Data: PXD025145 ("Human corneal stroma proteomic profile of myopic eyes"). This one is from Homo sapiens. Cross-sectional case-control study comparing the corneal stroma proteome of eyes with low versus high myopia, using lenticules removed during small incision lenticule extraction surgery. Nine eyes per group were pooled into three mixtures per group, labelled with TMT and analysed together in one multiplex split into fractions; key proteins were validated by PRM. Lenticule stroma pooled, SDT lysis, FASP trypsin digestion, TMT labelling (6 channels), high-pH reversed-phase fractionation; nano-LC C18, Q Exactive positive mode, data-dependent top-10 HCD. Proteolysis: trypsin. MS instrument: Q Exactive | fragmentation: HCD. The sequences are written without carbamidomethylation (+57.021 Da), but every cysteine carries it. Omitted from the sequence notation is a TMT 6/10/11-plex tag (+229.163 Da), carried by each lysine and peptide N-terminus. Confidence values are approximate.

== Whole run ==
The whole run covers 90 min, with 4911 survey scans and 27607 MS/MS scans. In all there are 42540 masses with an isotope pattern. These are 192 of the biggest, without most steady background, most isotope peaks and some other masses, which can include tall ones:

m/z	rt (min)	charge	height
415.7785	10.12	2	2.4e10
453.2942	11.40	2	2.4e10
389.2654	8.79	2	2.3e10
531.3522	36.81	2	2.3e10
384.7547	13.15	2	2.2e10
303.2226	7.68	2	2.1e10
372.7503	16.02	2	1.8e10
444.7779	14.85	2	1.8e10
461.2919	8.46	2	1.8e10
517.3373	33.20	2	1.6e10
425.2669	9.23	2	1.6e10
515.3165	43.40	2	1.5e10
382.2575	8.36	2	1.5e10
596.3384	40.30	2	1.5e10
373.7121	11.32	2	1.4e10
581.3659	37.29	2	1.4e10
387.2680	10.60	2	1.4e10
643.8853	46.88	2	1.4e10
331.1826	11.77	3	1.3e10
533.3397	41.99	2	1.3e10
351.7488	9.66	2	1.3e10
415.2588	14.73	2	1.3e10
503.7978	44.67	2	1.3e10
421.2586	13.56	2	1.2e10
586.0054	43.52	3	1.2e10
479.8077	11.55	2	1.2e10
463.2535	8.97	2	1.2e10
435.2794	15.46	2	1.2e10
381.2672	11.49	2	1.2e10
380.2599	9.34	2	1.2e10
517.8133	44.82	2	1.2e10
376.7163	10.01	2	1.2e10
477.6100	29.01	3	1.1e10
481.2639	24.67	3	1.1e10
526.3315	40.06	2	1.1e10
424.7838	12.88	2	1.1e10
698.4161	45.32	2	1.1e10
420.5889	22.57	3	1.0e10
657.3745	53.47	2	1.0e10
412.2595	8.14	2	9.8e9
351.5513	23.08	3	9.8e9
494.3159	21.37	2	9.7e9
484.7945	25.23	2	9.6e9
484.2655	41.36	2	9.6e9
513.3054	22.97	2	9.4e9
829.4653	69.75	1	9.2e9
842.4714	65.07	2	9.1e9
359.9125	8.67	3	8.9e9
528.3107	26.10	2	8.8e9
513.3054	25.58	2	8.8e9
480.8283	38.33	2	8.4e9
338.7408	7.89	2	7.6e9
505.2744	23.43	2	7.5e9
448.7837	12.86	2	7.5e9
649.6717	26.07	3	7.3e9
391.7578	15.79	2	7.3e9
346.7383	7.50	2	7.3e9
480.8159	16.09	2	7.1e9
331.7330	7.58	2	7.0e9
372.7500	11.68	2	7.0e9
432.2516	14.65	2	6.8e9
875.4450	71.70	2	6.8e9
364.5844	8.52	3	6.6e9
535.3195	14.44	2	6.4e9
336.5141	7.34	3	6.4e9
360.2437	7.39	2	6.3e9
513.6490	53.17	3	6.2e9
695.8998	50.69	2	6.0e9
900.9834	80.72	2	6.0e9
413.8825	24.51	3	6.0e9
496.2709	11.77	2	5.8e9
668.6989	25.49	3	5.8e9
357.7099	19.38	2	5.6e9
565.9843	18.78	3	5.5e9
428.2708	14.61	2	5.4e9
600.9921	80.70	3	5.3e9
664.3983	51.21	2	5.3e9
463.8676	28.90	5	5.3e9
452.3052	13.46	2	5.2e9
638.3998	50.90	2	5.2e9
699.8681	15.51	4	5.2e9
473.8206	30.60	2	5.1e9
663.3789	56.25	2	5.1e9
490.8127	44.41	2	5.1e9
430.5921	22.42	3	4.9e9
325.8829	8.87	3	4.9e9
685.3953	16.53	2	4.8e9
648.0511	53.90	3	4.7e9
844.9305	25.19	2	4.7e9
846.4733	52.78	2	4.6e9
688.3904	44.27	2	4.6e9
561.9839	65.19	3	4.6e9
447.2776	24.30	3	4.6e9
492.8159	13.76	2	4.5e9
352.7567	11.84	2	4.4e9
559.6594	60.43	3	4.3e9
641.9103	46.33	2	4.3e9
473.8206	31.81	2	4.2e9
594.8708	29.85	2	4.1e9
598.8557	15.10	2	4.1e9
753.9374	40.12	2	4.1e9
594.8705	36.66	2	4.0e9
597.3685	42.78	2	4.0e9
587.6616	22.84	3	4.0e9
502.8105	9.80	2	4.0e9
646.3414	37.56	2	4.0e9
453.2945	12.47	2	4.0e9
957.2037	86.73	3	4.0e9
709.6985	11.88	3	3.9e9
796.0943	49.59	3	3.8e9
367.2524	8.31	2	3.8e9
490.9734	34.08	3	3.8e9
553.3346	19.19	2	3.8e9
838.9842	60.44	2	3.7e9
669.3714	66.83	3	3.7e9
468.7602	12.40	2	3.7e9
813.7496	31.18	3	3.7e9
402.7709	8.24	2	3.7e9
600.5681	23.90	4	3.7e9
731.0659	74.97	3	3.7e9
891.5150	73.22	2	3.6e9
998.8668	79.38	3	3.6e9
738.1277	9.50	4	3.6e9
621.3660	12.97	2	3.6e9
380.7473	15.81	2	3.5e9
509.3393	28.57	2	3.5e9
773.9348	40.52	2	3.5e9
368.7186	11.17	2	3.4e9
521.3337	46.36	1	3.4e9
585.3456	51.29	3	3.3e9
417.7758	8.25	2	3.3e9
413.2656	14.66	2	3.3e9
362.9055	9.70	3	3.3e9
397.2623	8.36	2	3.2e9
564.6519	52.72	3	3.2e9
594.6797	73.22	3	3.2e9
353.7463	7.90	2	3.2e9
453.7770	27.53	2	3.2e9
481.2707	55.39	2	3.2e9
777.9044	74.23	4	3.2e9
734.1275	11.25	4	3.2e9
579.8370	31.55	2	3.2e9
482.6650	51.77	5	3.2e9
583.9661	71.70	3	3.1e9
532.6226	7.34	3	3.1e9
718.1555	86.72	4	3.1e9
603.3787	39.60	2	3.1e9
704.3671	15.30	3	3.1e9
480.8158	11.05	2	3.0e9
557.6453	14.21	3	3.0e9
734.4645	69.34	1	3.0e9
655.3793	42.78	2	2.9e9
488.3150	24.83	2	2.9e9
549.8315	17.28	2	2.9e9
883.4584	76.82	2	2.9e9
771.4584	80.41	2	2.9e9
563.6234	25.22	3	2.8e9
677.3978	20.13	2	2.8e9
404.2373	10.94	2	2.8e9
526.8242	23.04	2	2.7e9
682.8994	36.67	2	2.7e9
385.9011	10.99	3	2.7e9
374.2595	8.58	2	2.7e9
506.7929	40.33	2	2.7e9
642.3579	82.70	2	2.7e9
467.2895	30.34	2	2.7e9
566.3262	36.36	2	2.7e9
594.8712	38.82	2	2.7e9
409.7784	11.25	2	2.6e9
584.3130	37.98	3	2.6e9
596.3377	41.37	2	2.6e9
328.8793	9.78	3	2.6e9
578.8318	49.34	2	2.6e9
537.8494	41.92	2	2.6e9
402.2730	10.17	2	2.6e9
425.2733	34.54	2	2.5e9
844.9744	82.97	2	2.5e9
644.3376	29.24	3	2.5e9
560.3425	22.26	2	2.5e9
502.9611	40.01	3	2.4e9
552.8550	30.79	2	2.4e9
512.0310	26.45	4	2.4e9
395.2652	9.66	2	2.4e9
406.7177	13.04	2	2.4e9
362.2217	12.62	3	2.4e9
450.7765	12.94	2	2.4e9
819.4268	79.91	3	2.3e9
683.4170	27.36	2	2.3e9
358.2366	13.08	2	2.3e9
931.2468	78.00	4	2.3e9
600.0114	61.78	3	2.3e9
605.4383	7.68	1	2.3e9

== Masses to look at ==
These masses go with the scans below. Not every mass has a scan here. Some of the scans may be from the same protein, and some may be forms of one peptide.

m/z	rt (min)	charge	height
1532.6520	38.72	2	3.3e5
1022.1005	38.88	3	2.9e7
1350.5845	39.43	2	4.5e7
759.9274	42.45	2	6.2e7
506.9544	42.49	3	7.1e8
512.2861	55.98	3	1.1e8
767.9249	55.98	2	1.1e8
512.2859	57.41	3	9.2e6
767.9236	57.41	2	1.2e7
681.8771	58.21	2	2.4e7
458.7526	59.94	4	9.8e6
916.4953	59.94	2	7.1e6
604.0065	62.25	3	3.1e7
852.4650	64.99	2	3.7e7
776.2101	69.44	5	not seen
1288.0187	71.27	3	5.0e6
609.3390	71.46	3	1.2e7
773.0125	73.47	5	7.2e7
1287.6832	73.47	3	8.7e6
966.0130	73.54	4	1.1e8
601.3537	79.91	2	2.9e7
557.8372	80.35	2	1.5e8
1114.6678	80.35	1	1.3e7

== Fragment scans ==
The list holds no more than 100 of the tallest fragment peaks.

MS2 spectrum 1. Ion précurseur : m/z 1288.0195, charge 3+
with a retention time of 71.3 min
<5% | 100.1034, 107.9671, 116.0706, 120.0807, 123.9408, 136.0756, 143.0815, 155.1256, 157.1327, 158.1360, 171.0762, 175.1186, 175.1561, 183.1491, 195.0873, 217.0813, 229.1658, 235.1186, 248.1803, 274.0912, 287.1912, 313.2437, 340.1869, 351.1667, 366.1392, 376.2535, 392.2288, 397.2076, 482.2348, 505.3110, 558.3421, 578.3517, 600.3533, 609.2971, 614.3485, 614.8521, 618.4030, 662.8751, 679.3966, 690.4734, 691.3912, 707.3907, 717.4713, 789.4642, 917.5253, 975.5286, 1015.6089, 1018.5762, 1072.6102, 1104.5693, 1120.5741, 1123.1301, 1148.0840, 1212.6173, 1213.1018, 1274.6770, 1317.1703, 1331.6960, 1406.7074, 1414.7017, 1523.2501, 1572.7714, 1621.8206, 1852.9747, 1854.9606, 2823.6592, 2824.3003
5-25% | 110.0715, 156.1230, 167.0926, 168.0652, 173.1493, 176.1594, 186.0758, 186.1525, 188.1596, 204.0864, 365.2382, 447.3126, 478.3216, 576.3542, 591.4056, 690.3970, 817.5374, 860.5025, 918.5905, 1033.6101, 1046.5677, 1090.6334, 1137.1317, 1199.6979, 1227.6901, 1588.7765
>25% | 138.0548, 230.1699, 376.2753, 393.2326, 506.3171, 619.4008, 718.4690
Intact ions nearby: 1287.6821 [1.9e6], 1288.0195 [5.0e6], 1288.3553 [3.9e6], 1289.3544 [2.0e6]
Peptide: YLIVVTDGHPLEGYKEPCGGLEDAVNEAK as its M+1 isotope, probability 0.99
Peak annotations: 110.0715 (Imm-H), 136.0756 (Imm-Y), 167.0926 (internal-GH-CO), 195.0873 (internal-GH), 217.0813 (internal-TD), 230.1699 (cleaved tag), 235.1186 (internal-HP), 340.1869 (internal-PLE), 365.2382 (a1), 376.2753 (y1), 393.2326 (b1), 397.2076 (internal-PLEG), 447.3126 (y2), 478.3216 (a2), 506.3171 (b2), 558.3421 (y3-H2O), 576.3542 (y3), 578.3517 (internal-GYK), 591.4056 (a3), 614.3485 (b9²⁺), 614.8521 (b9²⁺ M+1), 619.4008 (b3), 662.8751 (b10²⁺), 690.3970 (y4), 690.4734 (a4), 707.3907 (internal-EGYK), 718.4690 (b4), 789.4642 (y5), 817.5374 (b5), 860.5025 (y6), 917.5253 (internal-PLEGYK), 918.5905 (b6), 975.5286 (y7), 1015.6089 (b7-H2O), 1033.6101 (b7), 1072.6102 (b15²⁺), 1090.6334 (b8), 1104.5693 (y8), 1137.1317 (b16²⁺), 1148.0840 (y17²⁺), 1199.6979 (a9), 1212.6173 (y18²⁺), 1227.6901 (b9), 1274.6770 (y10), 1331.6960 (y11), 1588.7765 (y13), 1621.8206 (y26²⁺)

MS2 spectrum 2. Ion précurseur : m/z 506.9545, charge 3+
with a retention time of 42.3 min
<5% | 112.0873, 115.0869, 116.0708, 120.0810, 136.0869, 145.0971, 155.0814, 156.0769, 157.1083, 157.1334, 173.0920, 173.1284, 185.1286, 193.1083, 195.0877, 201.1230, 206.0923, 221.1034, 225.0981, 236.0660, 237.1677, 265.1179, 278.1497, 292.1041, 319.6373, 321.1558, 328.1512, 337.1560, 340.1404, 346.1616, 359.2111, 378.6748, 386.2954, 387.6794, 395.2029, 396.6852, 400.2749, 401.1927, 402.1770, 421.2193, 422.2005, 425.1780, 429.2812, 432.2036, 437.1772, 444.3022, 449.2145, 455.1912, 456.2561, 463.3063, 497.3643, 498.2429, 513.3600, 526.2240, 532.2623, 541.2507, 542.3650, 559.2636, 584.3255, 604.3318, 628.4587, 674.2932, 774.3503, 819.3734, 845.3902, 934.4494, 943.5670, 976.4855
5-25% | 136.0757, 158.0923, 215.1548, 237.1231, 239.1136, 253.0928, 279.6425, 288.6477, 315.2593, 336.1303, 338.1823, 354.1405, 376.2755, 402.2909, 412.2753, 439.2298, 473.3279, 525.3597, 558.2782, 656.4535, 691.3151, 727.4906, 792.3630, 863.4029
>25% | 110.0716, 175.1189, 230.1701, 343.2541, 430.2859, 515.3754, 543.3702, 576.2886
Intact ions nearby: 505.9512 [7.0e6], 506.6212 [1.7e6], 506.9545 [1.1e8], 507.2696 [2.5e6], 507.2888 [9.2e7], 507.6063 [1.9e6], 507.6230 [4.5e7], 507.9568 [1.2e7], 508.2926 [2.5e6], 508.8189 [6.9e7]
Peptide: LSIIATDHTYR, probability 0.99
Peak annotations: 110.0716 (Imm-H), 112.0873 (Imm-R-NH3), 136.0757 (Imm-Y), 145.0971 (internal-AT-CO), 155.0814 (internal-AT-H2O), 157.1083 (y1-H2O), 157.1334 (internal-IA-CO), 158.0923 (y1-NH3), 173.0920 (internal-AT), 173.1284 (internal-SI-CO), 175.1189 (y1), 185.1286 (internal-IA), 201.1230 (internal-SI), 221.1034 (internal-HT-H2O), 225.0981 (internal-DH-CO), 230.1701 (cleaved tag), 237.1231 (internal-TY-CO), 239.1136 (internal-HT), 253.0928 (internal-DH), 265.1179 (internal-TY), 279.6425 (y4-H2O²⁺), 288.6477 (y4²⁺), 315.2593 (a1), 321.1558 (y2-NH3), 336.1303 (internal-TDH-H2O), 337.1560 (y5-H2O²⁺), 338.1823 (y2), 343.2541 (b1), 346.1616 (y5²⁺), 354.1405 (internal-TDH), 387.6794 (y6-H2O²⁺), 396.6852 (y6²⁺), 402.1770 (internal-HTY), 402.2909 (a2), 412.2753 (b2-H2O), 421.2193 (y3-H2O), 422.2005 (y3-NH3), 425.1780 (internal-ATDH), 430.2859 (b2), 432.2036 (y7²⁺), 439.2298 (y3), 455.1912 (internal-TDHT), 515.3754 (a3), 525.3597 (b3-H2O), 543.3702 (b3), 558.2782 (y4-H2O), 559.2636 (y4-NH3), 576.2886 (y4), 628.4587 (a4), 656.4535 (b4), 674.2932 (y5-NH3), 691.3151 (y5), 727.4906 (b5), 774.3503 (y6-H2O), 792.3630 (y6), 845.3902 (y7-H2O), 863.4029 (y7), 943.5670 (b7), 976.4855 (y8)

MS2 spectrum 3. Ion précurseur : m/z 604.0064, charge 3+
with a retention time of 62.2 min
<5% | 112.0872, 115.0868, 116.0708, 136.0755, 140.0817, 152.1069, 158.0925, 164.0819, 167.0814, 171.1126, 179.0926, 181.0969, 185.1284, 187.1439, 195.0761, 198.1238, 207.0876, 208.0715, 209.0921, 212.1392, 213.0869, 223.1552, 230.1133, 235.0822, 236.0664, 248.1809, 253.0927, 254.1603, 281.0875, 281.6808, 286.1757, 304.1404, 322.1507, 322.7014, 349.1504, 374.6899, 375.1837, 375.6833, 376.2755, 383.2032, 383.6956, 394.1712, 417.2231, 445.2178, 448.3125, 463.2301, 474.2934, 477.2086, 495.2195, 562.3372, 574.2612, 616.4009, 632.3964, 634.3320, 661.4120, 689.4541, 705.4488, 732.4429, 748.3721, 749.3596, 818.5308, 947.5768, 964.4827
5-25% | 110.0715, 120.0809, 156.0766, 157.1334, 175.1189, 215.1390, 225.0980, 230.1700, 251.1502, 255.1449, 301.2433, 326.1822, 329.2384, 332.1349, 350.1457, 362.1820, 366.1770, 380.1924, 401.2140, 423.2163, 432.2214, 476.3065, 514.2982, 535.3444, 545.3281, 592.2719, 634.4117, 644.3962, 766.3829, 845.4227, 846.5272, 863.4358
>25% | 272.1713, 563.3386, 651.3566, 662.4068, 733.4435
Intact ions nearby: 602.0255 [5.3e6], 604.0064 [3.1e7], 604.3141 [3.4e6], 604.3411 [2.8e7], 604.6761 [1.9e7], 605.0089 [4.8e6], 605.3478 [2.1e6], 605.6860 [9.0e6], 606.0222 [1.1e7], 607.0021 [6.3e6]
Peptide: VFSVAITPDHLEPR, probability 0.99
Peak annotations: 110.0715 (Imm-H), 112.0872 (Imm-R-NH3), 120.0809 (Imm-F), 157.1334 (internal-AI-CO), 158.0925 (y1-NH3), 171.1126 (internal-VA), 175.1189 (y1), 185.1284 (internal-AI), 187.1439 (internal-IT-CO), 213.0869 (internal-PD), 215.1390 (internal-IT), 223.1552 (internal-HL-CO), 225.0980 (internal-DH-CO), 230.1700 (cleaved tag), 251.1502 (internal-HL), 253.0927 (internal-DH), 254.1603 (y2-H2O), 255.1449 (y2-NH3), 272.1713 (y2), 286.1757 (internal-AIT), 301.2433 (a1), 326.1822 (y5²⁺), 329.2384 (b1), 350.1457 (internal-PDH), 362.1820 (internal-HLE-H2O), 366.1770 (internal-DHL), 374.6899 (y6-H2O²⁺), 375.1837 (y6-NH3²⁺), 380.1924 (internal-HLE), 383.2032 (y3-H2O), 383.6956 (y6²⁺), 401.2140 (y3), 423.2163 (y7-H2O²⁺), 432.2214 (y7²⁺), 448.3125 (a2), 463.2301 (internal-PDHL), 476.3065 (b2), 495.2195 (internal-DHLE), 514.2982 (y4), 535.3444 (a3), 545.3281 (b3-H2O), 563.3386 (b3), 592.2719 (internal-PDHLE), 634.3320 (y5-NH3), 634.4117 (a4), 644.3962 (b4-H2O), 651.3566 (y5), 662.4068 (b4), 705.4488 (a5), 733.4435 (b5), 748.3721 (y6-H2O), 749.3596 (y6-NH3), 766.3829 (y6), 818.5308 (a6), 845.4227 (y7-H2O), 846.5272 (b6), 863.4358 (y7), 947.5768 (b7), 964.4827 (y8)

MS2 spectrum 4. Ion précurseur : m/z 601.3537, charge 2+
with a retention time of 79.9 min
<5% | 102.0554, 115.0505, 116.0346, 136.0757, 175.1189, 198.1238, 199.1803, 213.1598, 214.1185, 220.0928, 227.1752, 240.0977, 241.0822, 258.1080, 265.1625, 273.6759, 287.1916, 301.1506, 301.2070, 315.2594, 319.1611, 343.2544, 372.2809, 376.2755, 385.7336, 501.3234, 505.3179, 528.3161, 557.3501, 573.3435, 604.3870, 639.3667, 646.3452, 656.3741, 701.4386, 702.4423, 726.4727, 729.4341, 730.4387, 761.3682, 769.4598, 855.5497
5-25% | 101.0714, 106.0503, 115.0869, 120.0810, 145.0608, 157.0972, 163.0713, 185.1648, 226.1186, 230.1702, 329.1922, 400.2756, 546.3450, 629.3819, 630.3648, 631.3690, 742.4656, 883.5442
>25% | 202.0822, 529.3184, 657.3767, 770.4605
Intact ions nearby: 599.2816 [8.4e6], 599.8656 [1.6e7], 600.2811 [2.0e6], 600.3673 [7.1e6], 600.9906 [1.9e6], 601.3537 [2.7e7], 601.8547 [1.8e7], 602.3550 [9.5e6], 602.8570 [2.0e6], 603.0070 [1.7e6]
Peptide: GLEQLLVGGS, probability 0.99
Peak annotations: 101.0714 (Imm-Q), 102.0554 (Imm-E), 106.0503 (y1), 115.0505 (internal-GG), 145.0608 (y2-H2O), 157.0972 (internal-VG), 163.0713 (y2), 185.1648 (internal-LV-CO), 199.1803 (internal-LL-CO), 202.0822 (y3-H2O), 213.1598 (internal-LV), 214.1185 (internal-VGG), 220.0928 (y3), 227.1752 (internal-LL), 230.1702 (cleaved tag), 240.0977 (internal-EQ-H2O), 258.1080 (internal-EQ), 287.1916 (b1), 301.1506 (y4-H2O), 319.1611 (y4), 372.2809 (a2), 400.2756 (b2), 501.3234 (a3), 529.3184 (b3), 629.3819 (a4), 639.3667 (b4-H2O), 657.3767 (b4), 742.4656 (a5), 770.4605 (b5), 855.5497 (a6), 883.5442 (b6)

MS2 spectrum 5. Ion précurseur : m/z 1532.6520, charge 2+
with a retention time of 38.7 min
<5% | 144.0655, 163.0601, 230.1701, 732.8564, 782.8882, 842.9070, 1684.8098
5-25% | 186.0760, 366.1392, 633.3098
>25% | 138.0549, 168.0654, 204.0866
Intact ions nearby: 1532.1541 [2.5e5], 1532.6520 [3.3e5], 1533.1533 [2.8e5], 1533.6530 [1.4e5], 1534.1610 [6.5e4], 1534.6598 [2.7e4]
Peptide: none found

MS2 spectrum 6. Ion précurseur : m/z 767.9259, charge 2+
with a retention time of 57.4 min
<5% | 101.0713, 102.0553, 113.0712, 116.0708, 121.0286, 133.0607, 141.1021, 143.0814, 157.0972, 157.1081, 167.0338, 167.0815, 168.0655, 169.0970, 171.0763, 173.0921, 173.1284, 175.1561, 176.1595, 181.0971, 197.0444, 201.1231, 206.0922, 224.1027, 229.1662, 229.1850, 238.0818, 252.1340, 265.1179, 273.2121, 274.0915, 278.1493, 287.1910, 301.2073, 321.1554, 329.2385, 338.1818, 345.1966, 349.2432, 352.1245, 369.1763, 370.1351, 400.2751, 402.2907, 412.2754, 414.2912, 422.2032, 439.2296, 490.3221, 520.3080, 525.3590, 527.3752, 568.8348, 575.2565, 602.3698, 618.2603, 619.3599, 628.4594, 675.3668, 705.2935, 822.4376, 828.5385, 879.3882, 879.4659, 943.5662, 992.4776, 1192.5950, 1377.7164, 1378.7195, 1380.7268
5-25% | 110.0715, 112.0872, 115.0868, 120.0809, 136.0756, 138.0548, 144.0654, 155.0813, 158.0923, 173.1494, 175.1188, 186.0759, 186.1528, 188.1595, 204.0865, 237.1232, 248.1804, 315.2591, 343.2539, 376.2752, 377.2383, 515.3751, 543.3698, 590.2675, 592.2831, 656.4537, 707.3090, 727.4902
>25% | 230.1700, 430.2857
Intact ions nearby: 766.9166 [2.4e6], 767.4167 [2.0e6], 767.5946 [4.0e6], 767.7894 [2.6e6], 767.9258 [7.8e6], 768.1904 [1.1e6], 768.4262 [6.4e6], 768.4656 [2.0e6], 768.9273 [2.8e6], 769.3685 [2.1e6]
Relative to scan 2, this peptide measures about 16.00 Da heavier. The peaks in common include that scan's b2, b3, b4, b5, b7, y1, y2 and y3. Shifted by that mass: that scan's y4 to 592.2831, y5 to 707.3090, y7 to 879.3882, y8 to 992.4776.
Peptide: LSIIATDH(+15.99)TYR, probability 0.90
Peak annotations: 110.0715 (Imm-H), 112.0872 (Imm-R-NH3), 136.0756 (Imm-Y), 155.0813 (internal-AT-H2O), 157.1081 (y1-H2O), 158.0923 (y1-NH3), 173.0921 (internal-AT), 173.1284 (internal-SI-CO), 175.1188 (y1), 201.1231 (internal-SI), 230.1700 (cleaved tag), 237.1232 (internal-TY-CO), 265.1179 (internal-TY), 315.2591 (a1), 321.1554 (y2-NH3), 338.1818 (y2), 343.2539 (b1), 352.1245 (internal-TDH(+15.99)-H2O), 370.1351 (internal-TDH(+15.99)), 402.2907 (a2), 412.2754 (b2-H2O), 422.2032 (y3-NH3), 430.2857 (b2), 439.2296 (y3), 515.3751 (a3), 525.3590 (b3-H2O), 543.3698 (b3), 575.2565 (y4-NH3), 592.2831 (y4), 628.4594 (a4), 656.4537 (b4), 707.3090 (y5), 727.4902 (b5), 828.5385 (b6), 879.3882 (y7), 943.5662 (b7), 992.4776 (y8), 1192.5950 (y10)

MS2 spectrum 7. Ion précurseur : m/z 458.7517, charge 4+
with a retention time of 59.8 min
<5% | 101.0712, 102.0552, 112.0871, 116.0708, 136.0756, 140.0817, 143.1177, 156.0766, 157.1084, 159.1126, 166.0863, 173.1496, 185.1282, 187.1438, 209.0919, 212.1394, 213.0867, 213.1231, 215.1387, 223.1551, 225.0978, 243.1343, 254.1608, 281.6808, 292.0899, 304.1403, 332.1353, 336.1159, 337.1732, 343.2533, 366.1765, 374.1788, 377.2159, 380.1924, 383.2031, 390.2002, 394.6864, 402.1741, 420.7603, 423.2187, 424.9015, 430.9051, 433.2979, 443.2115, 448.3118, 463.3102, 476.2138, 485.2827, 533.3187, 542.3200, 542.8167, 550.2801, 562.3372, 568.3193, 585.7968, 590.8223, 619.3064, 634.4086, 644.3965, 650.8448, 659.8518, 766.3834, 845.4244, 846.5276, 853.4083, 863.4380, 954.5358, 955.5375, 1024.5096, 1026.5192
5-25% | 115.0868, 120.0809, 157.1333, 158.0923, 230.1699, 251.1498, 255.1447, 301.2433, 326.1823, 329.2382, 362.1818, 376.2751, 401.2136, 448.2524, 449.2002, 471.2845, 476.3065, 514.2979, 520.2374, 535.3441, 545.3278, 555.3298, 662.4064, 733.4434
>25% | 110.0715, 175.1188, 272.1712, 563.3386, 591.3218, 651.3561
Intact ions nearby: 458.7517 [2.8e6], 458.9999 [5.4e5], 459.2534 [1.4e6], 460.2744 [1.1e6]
Against scan 3, the neutral mass is about 21.98 Da heavier. Shared peaks include scan 3's b5, b6, y1, y2, y3, y4, y5 and y5²⁺. Shifted by that mass, divided by the ion's charge: scan 3's y6²⁺ to 394.6864, y7²⁺ to 443.2115.
Peptide: VFSVAITPDHLEPR, carrying a sodium ion in place of a proton (+21.982 Da) at an undetermined site, probability 0.90
Peak annotations: 102.0552 (Imm-E), 110.0715 (Imm-H), 112.0871 (Imm-R-NH3), 120.0809 (Imm-F), 157.1084 (y1-H2O), 157.1333 (internal-AI-CO), 158.0923 (y1-NH3), 175.1188 (y1), 185.1282 (internal-AI), 187.1438 (internal-IT-CO), 215.1387 (internal-IT), 223.1551 (internal-HL-CO), 230.1699 (cleaved tag), 243.1343 (internal-LE), 251.1498 (internal-HL), 254.1608 (y2-H2O), 255.1447 (y2-NH3), 272.1712 (y2), 301.2433 (a1), 326.1823 (y5²⁺), 329.2382 (b1), 336.1159 (internal-TPD(+21.98)), 362.1818 (internal-HLE-H2O), 380.1924 (internal-HLE), 383.2031 (y3-H2O), 394.6864 (y6²⁺), 401.2136 (y3), 443.2115 (y7²⁺), 448.3118 (a2), 449.2002 (internal-ITPD(+21.98)), 476.3065 (b2), 514.2979 (y4), 535.3441 (a3), 545.3278 (b3-H2O), 550.2801 (y9²⁺), 563.3386 (b3), 585.7968 (y10²⁺), 634.4086 (a4), 644.3965 (b4-H2O), 650.8448 (b10-H2O²⁺), 651.3561 (y5), 659.8518 (b10²⁺), 662.4064 (b4), 733.4434 (b5), 846.5276 (b6)

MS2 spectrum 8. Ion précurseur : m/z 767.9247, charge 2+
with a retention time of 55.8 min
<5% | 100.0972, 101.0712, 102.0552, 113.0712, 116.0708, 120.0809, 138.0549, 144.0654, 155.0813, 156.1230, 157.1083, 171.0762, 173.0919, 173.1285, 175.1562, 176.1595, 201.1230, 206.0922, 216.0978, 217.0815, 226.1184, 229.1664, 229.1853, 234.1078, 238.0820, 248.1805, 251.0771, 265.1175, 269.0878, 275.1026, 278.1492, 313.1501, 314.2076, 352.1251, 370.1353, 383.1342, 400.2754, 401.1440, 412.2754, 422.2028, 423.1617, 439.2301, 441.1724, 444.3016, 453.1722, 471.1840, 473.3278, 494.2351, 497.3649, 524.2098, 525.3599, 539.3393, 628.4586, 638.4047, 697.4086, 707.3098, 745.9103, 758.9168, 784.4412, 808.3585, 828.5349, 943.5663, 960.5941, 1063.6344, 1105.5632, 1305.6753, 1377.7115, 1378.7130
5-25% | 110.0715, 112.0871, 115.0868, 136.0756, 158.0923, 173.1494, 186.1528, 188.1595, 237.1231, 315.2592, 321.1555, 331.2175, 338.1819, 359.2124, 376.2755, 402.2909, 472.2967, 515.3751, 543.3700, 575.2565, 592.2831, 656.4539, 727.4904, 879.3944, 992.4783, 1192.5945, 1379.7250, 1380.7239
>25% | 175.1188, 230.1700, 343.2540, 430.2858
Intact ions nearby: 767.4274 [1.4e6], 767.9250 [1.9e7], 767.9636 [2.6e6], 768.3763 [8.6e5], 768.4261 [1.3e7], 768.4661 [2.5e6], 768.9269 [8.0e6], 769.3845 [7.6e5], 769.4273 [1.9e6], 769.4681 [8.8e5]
The same precursor as scan 6, but 2 min earlier. The peaks in common include that scan's y1, y2, y3, y4, y5, y7, y8 and y10.
Peptide: LSIIATDH(+15.99)TYR, probability 0.90
Peak annotations: 110.0715 (Imm-H), 112.0871 (Imm-R-NH3), 136.0756 (Imm-Y), 155.0813 (internal-AT-H2O), 157.1083 (y1-H2O), 158.0923 (y1-NH3), 173.0919 (internal-AT), 173.1285 (internal-SI-CO), 175.1188 (y1), 201.1230 (internal-SI), 217.0815 (internal-TD), 230.1700 (cleaved tag), 237.1231 (internal-TY-CO), 265.1175 (internal-TY), 269.0878 (internal-DH(+15.99)), 314.2076 (internal-SII), 315.2592 (a1), 321.1555 (y2-NH3), 338.1819 (y2), 343.2540 (b1), 352.1251 (internal-TDH(+15.99)-H2O), 370.1353 (internal-TDH(+15.99)), 402.2909 (a2), 412.2754 (b2-H2O), 422.2028 (y3-NH3), 430.2858 (b2), 439.2301 (y3), 441.1724 (internal-ATDH(+15.99)), 471.1840 (internal-TDH(+15.99)T), 515.3751 (a3), 525.3599 (b3-H2O), 543.3700 (b3), 575.2565 (y4-NH3), 592.2831 (y4), 628.4586 (a4), 656.4539 (b4), 707.3098 (y5), 727.4904 (b5), 758.9168 (precursor-H2O²⁺), 808.3585 (y6), 828.5349 (b6), 879.3944 (y7), 943.5663 (b7), 992.4783 (y8), 1105.5632 (y9), 1192.5945 (y10)

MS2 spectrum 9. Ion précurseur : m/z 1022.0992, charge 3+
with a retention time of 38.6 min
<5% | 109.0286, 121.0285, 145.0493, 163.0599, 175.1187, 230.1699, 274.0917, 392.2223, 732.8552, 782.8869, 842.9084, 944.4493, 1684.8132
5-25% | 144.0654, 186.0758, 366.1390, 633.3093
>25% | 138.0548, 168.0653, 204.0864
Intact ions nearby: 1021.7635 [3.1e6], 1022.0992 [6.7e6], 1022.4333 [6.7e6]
Peptide: N(+1581.56)FTAADWGQSR as its M+1 isotope, probability 0.90
Peak annotations: 138.0548 (oxonium HexNAc fragment), 144.0654 (oxonium HexNAc fragment), 168.0653 (oxonium HexNAc-2H2O), 175.1187 (y1), 186.0758 (oxonium HexNAc-H2O), 204.0864 (oxonium HexNAc), 230.1699 (cleaved tag), 366.1390 (oxonium HexHexNAc), 633.3093 (y5), 842.9084 (Y1²⁺), 944.4493 (Y2²⁺), 1684.8132 (Y1)

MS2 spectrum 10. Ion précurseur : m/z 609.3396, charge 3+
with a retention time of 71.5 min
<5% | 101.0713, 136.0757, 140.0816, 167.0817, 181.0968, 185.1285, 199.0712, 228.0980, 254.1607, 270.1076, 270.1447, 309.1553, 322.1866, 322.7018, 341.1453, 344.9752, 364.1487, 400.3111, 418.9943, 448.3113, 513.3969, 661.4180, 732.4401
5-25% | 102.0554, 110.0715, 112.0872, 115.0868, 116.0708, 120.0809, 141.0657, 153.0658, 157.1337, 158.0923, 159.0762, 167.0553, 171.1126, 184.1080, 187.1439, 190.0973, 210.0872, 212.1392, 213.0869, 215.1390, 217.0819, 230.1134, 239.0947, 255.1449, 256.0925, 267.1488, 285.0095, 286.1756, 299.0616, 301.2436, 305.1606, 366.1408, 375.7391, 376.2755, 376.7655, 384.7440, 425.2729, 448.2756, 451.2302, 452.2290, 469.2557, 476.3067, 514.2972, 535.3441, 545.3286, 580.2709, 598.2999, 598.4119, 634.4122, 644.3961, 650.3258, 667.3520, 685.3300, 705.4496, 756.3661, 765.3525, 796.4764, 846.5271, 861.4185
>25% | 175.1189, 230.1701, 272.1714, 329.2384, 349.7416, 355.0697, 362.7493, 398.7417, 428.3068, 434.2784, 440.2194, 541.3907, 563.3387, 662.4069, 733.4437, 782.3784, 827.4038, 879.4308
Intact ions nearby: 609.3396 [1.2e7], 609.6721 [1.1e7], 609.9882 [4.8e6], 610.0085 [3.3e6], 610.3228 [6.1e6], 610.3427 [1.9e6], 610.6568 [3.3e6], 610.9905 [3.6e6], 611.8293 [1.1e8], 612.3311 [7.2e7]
Compared with scan 3, this peptide measures about 16.00 Da heavier. Shared peaks include that scan's b2, b3, b4, b5, b6, y1, y2 and y4. Shifted by that mass, divided by the ion's charge: that scan's y5 to 667.3520, y6 to 782.3784, y7 to 879.4308, y7²⁺ to 440.2194.
Peptide: VFSVAITPDH(+15.99)LEPR, probability 0.75
Peak annotations: 102.0554 (Imm-E), 110.0715 (Imm-H), 112.0872 (Imm-R-NH3), 120.0809 (Imm-F), 157.1337 (internal-AI-CO), 158.0923 (y1-NH3), 171.1126 (internal-VA), 175.1189 (y1), 185.1285 (internal-AI), 187.1439 (internal-IT-CO), 213.0869 (internal-PD), 215.1390 (internal-IT), 230.1701 (cleaved tag), 254.1607 (y2-H2O), 255.1449 (y2-NH3), 272.1714 (y2), 286.1756 (internal-AIT), 301.2436 (a1), 329.2384 (b1), 366.1408 (internal-PDH(+15.99)), 440.2194 (y7²⁺), 448.3113 (a2), 476.3067 (b2), 514.2972 (y4), 535.3441 (a3), 545.3286 (b3-H2O), 563.3387 (b3), 634.4122 (a4), 644.3961 (b4-H2O), 650.3258 (y5-NH3), 662.4069 (b4), 667.3520 (y5), 705.4496 (a5), 733.4437 (b5), 765.3525 (y6-NH3), 782.3784 (y6), 846.5271 (b6), 861.4185 (y7-H2O), 879.4308 (y7)

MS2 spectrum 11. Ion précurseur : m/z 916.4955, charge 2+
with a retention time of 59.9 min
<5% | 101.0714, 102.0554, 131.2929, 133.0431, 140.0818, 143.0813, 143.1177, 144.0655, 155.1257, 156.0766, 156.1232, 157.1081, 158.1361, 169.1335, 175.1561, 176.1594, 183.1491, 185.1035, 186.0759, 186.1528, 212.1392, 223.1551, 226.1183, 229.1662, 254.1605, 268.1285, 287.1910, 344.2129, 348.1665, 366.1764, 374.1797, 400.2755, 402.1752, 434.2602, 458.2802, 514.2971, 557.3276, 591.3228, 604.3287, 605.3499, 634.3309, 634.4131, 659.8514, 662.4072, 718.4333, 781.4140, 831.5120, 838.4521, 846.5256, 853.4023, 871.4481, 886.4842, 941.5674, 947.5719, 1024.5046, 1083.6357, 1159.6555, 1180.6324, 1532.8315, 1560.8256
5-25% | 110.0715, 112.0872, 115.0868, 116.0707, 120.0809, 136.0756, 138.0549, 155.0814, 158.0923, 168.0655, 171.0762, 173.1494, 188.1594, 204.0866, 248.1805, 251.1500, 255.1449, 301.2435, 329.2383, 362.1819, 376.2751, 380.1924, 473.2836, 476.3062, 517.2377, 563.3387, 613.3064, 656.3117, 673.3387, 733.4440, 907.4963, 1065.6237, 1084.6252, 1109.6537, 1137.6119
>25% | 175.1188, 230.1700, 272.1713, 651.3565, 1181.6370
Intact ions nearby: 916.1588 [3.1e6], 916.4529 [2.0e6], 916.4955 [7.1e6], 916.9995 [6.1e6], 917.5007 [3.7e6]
Same neutral mass as scan 7, in a different charge state and at about the same time. Recurring here: that scan's b4, b5, b6, b10²⁺, y1, y2, y4 and y5.
Peptide: VFSVAITPDHLEPR and a sodium ion in place of a proton (+21.982 Da), position not fixed by the fragments, probability 0.90
Peak annotations: 102.0554 (Imm-E), 110.0715 (Imm-H), 112.0872 (Imm-R-NH3), 120.0809 (Imm-F), 157.1081 (y1-H2O), 158.0923 (y1-NH3), 175.1188 (y1), 223.1551 (internal-HL-CO), 230.1700 (cleaved tag), 251.1500 (internal-HL), 254.1605 (y2-H2O), 255.1449 (y2-NH3), 272.1713 (y2), 301.2435 (a1), 329.2383 (b1), 362.1819 (internal-HLE-H2O), 380.1924 (internal-HLE), 476.3062 (b2), 514.2971 (y4), 563.3387 (b3), 634.3309 (y5-NH3), 634.4131 (a4), 651.3565 (y5), 659.8514 (b10²⁺), 662.4072 (b4), 733.4440 (b5), 846.5256 (b6), 907.4963 (precursor-H2O²⁺), 947.5719 (b7), 1181.6370 (b9), 1532.8315 (a12), 1560.8256 (b12)

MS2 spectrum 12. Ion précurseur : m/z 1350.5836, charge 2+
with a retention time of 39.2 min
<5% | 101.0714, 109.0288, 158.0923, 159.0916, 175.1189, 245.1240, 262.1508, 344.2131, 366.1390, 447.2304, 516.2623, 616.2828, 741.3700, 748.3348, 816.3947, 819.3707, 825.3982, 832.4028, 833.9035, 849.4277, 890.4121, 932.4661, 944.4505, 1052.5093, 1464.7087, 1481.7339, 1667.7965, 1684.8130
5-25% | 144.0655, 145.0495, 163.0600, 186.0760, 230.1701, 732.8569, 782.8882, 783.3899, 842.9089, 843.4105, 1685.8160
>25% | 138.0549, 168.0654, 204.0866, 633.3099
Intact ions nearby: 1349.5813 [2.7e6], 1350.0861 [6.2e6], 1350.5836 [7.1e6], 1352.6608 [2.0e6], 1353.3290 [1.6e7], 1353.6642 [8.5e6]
Peptide: N(+1216.42)FTAADWGQSR as its M+2 isotope, probability 0.90
Peak annotations: 101.0714 (Imm-Q), 138.0549 (oxonium HexNAc fragment), 144.0655 (oxonium HexNAc fragment), 158.0923 (y1-NH3), 159.0916 (Imm-W), 168.0654 (oxonium HexNAc-2H2O), 175.1189 (y1), 186.0760 (oxonium HexNAc-H2O), 204.0866 (oxonium HexNAc), 230.1701 (cleaved tag), 245.1240 (y2-NH3), 262.1508 (y2), 344.2131 (b1), 366.1390 (oxonium HexHexNAc), 447.2304 (y4), 616.2828 (y5-NH3), 633.3099 (y5), 741.3700 (Y0²⁺), 748.3348 (y6), 819.3707 (y7), 832.4028 (b6-NH3), 842.9089 (Y1²⁺), 843.4105 (Y1²⁺ M+1), 849.4277 (b6), 890.4121 (y8), 944.4505 (Y2²⁺), 1481.7339 (Y0), 1684.8130 (Y1), 1685.8160 (Y1 M+1)

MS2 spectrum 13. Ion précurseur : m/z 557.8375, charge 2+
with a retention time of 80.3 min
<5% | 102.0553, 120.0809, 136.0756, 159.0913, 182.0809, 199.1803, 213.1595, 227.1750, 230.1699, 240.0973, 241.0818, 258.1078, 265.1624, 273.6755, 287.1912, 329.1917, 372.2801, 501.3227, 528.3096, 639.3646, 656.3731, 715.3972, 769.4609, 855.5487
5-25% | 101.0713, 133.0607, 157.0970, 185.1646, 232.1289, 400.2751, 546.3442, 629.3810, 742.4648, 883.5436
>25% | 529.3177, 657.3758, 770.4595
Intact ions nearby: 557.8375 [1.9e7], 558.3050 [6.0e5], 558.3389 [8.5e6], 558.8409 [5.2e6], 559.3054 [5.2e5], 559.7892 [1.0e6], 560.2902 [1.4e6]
Relative to scan 4, this peptide measures about 87.03 Da lighter. Recurring here: that scan's b1, b2, b3, b4, b5 and b6. Shifted by that mass: scan 4's y3 to 133.0607 (y2 here), y4 to 232.1289 (y3 here).
Peptide: GLEQLLVGG, probability 0.99
Peak annotations: 101.0713 (Imm-Q), 102.0553 (Imm-E), 133.0607 (y2), 157.0970 (internal-VG), 185.1646 (internal-LV-CO), 199.1803 (internal-LL-CO), 213.1595 (internal-LV), 227.1750 (internal-LL), 230.1699 (cleaved tag), 232.1289 (y3), 240.0973 (internal-EQ-H2O), 258.1078 (internal-EQ), 287.1912 (b1), 372.2801 (a2), 400.2751 (b2), 501.3227 (a3), 529.3177 (b3), 629.3810 (a4), 639.3646 (b4-H2O), 657.3758 (b4), 715.3972 (y7), 742.4648 (a5), 770.4595 (b5), 855.5487 (a6), 883.5436 (b6)

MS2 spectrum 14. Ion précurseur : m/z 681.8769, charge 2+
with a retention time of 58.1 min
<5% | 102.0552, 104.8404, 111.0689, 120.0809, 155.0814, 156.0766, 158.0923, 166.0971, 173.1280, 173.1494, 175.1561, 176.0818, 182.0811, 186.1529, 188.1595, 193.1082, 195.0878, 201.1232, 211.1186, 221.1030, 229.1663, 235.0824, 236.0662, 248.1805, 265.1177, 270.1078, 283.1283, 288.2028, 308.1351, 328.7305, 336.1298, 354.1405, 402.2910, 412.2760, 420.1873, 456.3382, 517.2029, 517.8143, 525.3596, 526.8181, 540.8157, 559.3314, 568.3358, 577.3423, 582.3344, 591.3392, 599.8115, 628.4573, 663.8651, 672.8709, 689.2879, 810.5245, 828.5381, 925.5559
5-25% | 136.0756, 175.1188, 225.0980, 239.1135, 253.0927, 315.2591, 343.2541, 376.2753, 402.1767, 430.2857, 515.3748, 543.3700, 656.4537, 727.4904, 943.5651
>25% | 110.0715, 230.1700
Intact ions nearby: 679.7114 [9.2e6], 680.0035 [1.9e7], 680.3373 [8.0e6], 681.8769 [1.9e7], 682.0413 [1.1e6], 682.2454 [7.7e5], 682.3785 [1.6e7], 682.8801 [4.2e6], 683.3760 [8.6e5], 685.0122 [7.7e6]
Compared with scan 2, the neutral mass is about 156.10 Da lighter. Shared peaks include scan 2's b1, b2, b3, b4, b5 and b7. Shifted by that mass: scan 2's y2 to 182.0811 (y1 here), y3 to 283.1283 (y2 here), y4 to 420.1873 (y3 here).
Peptide: LSIIATDHTY, probability 0.99
Peak annotations: 110.0715 (Imm-H), 136.0756 (Imm-Y), 173.1280 (internal-SI-CO), 182.0811 (y1), 201.1232 (internal-SI), 211.1186 (internal-HT-CO), 221.1030 (internal-HT-H2O), 225.0980 (internal-DH-CO), 230.1700 (cleaved tag), 239.1135 (internal-HT), 253.0927 (internal-DH), 265.1177 (y2-H2O), 283.1283 (y2), 315.2591 (a1), 336.1298 (internal-TDH-H2O), 343.2541 (b1), 354.1405 (internal-TDH), 402.1767 (y3-H2O), 402.2910 (a2), 412.2760 (b2-H2O), 420.1873 (y3), 430.2857 (b2), 515.3748 (a3), 517.2029 (y4-H2O), 525.3596 (b3-H2O), 540.8157 (b8²⁺), 543.3700 (b3), 582.3344 (b9-H2O²⁺), 591.3392 (b9²⁺), 628.4573 (a4), 656.4537 (b4), 672.8709 (precursor-H2O²⁺), 689.2879 (y6-H2O), 727.4904 (b5), 810.5245 (b6-H2O), 828.5381 (b6), 925.5559 (b7-H2O), 943.5651 (b7)

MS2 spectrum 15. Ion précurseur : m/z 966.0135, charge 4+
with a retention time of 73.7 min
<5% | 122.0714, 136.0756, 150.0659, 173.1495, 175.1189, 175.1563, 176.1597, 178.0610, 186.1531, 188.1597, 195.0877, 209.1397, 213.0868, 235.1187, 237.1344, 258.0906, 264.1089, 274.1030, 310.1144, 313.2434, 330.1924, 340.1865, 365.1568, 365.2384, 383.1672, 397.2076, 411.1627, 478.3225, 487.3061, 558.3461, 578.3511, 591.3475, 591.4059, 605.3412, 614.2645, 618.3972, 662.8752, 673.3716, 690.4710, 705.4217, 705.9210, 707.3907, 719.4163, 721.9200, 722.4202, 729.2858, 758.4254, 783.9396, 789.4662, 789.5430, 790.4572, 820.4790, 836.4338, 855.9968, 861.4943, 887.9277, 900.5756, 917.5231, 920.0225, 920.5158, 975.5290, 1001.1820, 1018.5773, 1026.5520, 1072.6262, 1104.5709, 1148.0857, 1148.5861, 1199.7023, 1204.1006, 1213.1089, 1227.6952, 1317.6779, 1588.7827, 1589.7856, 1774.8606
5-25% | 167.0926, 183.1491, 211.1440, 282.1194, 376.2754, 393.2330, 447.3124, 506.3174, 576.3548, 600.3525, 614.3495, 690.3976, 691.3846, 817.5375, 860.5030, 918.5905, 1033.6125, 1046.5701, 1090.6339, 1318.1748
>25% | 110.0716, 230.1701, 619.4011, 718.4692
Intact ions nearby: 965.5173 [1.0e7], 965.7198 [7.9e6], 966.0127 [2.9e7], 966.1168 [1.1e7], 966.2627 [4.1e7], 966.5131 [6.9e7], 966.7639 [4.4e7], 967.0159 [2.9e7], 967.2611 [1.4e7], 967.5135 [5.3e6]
Peptide: YLIVVTDGHPLEGYKEPCGGLEDAVNEAK, probability 0.99
Peak annotations: 110.0716 (Imm-H), 136.0756 (Imm-Y), 167.0926 (internal-GH-CO), 183.1491 (internal-PL-CO), 195.0877 (internal-GH), 211.1440 (internal-PL), 230.1701 (cleaved tag), 235.1187 (internal-HP), 258.0906 (internal-PC), 274.1030 (internal-TDG), 310.1144 (internal-DGH), 340.1865 (internal-PLE), 365.2384 (a1), 376.2754 (y1), 393.2330 (b1), 397.2076 (internal-PLEG), 411.1627 (internal-TDGH), 447.3124 (y2), 478.3225 (a2), 487.3061 (internal-KE), 506.3174 (b2), 558.3461 (y3-H2O), 576.3548 (y3), 578.3511 (internal-GYK), 591.4059 (a3), 605.3412 (b9-H2O²⁺), 614.3495 (b9²⁺), 619.4011 (b3), 662.8752 (b10²⁺), 673.3716 (y4-NH3), 690.3976 (y4), 690.4710 (a4), 707.3907 (internal-EGYK), 718.4692 (b4), 719.4163 (b11²⁺), 758.4254 (b16³⁺), 783.9396 (b12²⁺), 789.4662 (y5), 789.5430 (a5), 817.5375 (b5), 860.5030 (y6), 900.5756 (b6-H2O), 917.5231 (internal-PLEGYK), 918.5905 (b6), 975.5290 (y7), 1001.1820 (b23³⁺), 1033.6125 (b7), 1090.6339 (b8), 1104.5709 (y8), 1148.0857 (y17²⁺), 1148.5861 (y17²⁺ M+1), 1199.7023 (a9), 1204.1006 (y18-NH3²⁺), 1227.6952 (b9), 1317.6779 (y20²⁺), 1318.1748 (y20²⁺ M+1), 1588.7827 (y13), 1589.7856 (y13 M+1)

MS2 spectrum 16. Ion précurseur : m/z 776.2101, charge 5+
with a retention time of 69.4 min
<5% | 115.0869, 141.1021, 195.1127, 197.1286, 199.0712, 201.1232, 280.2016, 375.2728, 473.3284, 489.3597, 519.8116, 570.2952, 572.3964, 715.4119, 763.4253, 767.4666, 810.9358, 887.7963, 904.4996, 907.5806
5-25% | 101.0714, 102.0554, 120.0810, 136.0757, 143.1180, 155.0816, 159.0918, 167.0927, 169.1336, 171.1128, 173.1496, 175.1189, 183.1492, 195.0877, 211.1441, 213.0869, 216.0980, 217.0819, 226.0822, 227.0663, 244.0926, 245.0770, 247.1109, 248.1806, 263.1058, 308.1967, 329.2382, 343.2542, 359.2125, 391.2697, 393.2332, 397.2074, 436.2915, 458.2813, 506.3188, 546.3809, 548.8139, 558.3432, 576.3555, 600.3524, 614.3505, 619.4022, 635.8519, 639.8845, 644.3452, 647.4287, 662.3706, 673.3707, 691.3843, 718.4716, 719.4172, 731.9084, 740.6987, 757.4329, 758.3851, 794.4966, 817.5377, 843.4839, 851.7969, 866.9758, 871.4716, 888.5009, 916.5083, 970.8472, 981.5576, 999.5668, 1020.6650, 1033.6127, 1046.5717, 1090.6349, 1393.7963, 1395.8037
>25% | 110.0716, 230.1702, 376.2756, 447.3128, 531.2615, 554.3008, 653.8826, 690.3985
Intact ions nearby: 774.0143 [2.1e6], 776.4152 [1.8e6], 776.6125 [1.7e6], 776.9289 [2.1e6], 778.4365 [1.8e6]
Relative to scan 15, this peptide measures about 15.99 Da heavier. Shared peaks include scan 15's b7, b8, b9²⁺, b11²⁺, y1, y2, y3 and y4.
Peptide: YLIVVTDGHPLEGYKEP(+15.99)CGGLEDAVNEAK, probability 0.55; or YLIVVTDGHP(+15.99)LEGYKEPCGGLEDAVNEAK, probability 0.10
The doubt is over which residue is modified.
Peak annotations for the first candidate: 102.0554 (Imm-E), 110.0716 (Imm-H), 136.0757 (Imm-Y), 143.1180 (internal-GL-CO), 167.0927 (internal-GH-CO), 171.1128 (internal-GL), 183.1492 (internal-PL-CO), 195.0877 (internal-GH), 199.0712 (internal-TD-H2O), 201.1232 (internal-VT), 211.1441 (internal-PL), 216.0980 (internal-NE-CO), 217.0819 (internal-TD), 226.0822 (internal-NE-H2O), 227.0663 (internal-ED-H2O), 230.1702 (cleaved tag), 244.0926 (internal-NE), 245.0770 (internal-ED), 376.2756 (y1), 393.2332 (b1), 397.2074 (internal-PLEG), 447.3128 (y2), 506.3188 (b2), 558.3432 (y3-H2O), 576.3555 (y3), 600.3524 (internal-KEP(+15.99)), 614.3505 (b9²⁺), 619.4022 (b3), 673.3707 (y4-NH3), 690.3985 (y4), 715.4119 (b15³⁺), 718.4716 (b4), 719.4172 (b11²⁺), 817.5377 (b5), 843.4839 (y6-NH3), 1033.6127 (b7), 1090.6349 (b8)

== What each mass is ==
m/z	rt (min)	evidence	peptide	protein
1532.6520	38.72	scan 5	unknown	-
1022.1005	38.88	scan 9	N(+1581.56)FTAADWGQSR as its M+1 isotope	COL6A1
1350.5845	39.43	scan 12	N(+1216.42)FTAADWGQSR as its M+2 isotope	COL6A1
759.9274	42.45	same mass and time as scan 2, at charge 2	LSIIATDHTYR	COL6A1
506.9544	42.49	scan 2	LSIIATDHTYR	COL6A1
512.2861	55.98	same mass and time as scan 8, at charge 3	LSIIATDH(+15.99)TYR	COL6A1
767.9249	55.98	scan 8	LSIIATDH(+15.99)TYR	COL6A1
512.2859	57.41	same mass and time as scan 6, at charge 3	LSIIATDH(+15.99)TYR	COL6A1
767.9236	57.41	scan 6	LSIIATDH(+15.99)TYR	COL6A1
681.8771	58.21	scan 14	LSIIATDHTY	COL6A1
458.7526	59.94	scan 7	VFSVAITPDHLEPR and a sodium ion in place of a proton (+21.982 Da), position not fixed by the fragments	COL6A1
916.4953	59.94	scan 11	VFSVAITPDHLEPR and a sodium ion in place of a proton (+21.982 Da), position not fixed by the fragments	COL6A1
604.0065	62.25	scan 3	VFSVAITPDHLEPR	COL6A1
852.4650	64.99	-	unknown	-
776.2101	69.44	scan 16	YLIVVTDGHPLEGYKEP(+15.99)CGGLEDAVNEAK (uncertain)	COL6A1, if the peptide is right
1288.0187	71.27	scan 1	YLIVVTDGHPLEGYKEPCGGLEDAVNEAK as its M+1 isotope	COL6A1
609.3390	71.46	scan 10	VFSVAITPDH(+15.99)LEPR (uncertain)	COL6A1, if the peptide is right
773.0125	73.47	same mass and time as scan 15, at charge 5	YLIVVTDGHPLEGYKEPCGGLEDAVNEAK	COL6A1
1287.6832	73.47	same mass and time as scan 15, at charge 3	YLIVVTDGHPLEGYKEPCGGLEDAVNEAK	COL6A1
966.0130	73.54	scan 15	YLIVVTDGHPLEGYKEPCGGLEDAVNEAK	COL6A1
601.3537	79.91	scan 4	GLEQLLVGGS	COL6A1
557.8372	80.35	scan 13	GLEQLLVGG	COL6A1
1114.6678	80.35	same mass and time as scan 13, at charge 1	GLEQLLVGG	COL6A1

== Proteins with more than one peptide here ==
- Scans 1, 2, 3, 4, 6, 7, 8, 9, 11, 12, 13, 14 and 15: 7 peptides of Collagen alpha-1(VI) chain (COL6A1, P12109). These scans cover residues 136-145, 152-180, 186-210 and 212-222 of its 1028 residues. Scans 10 and 16 may belong here too.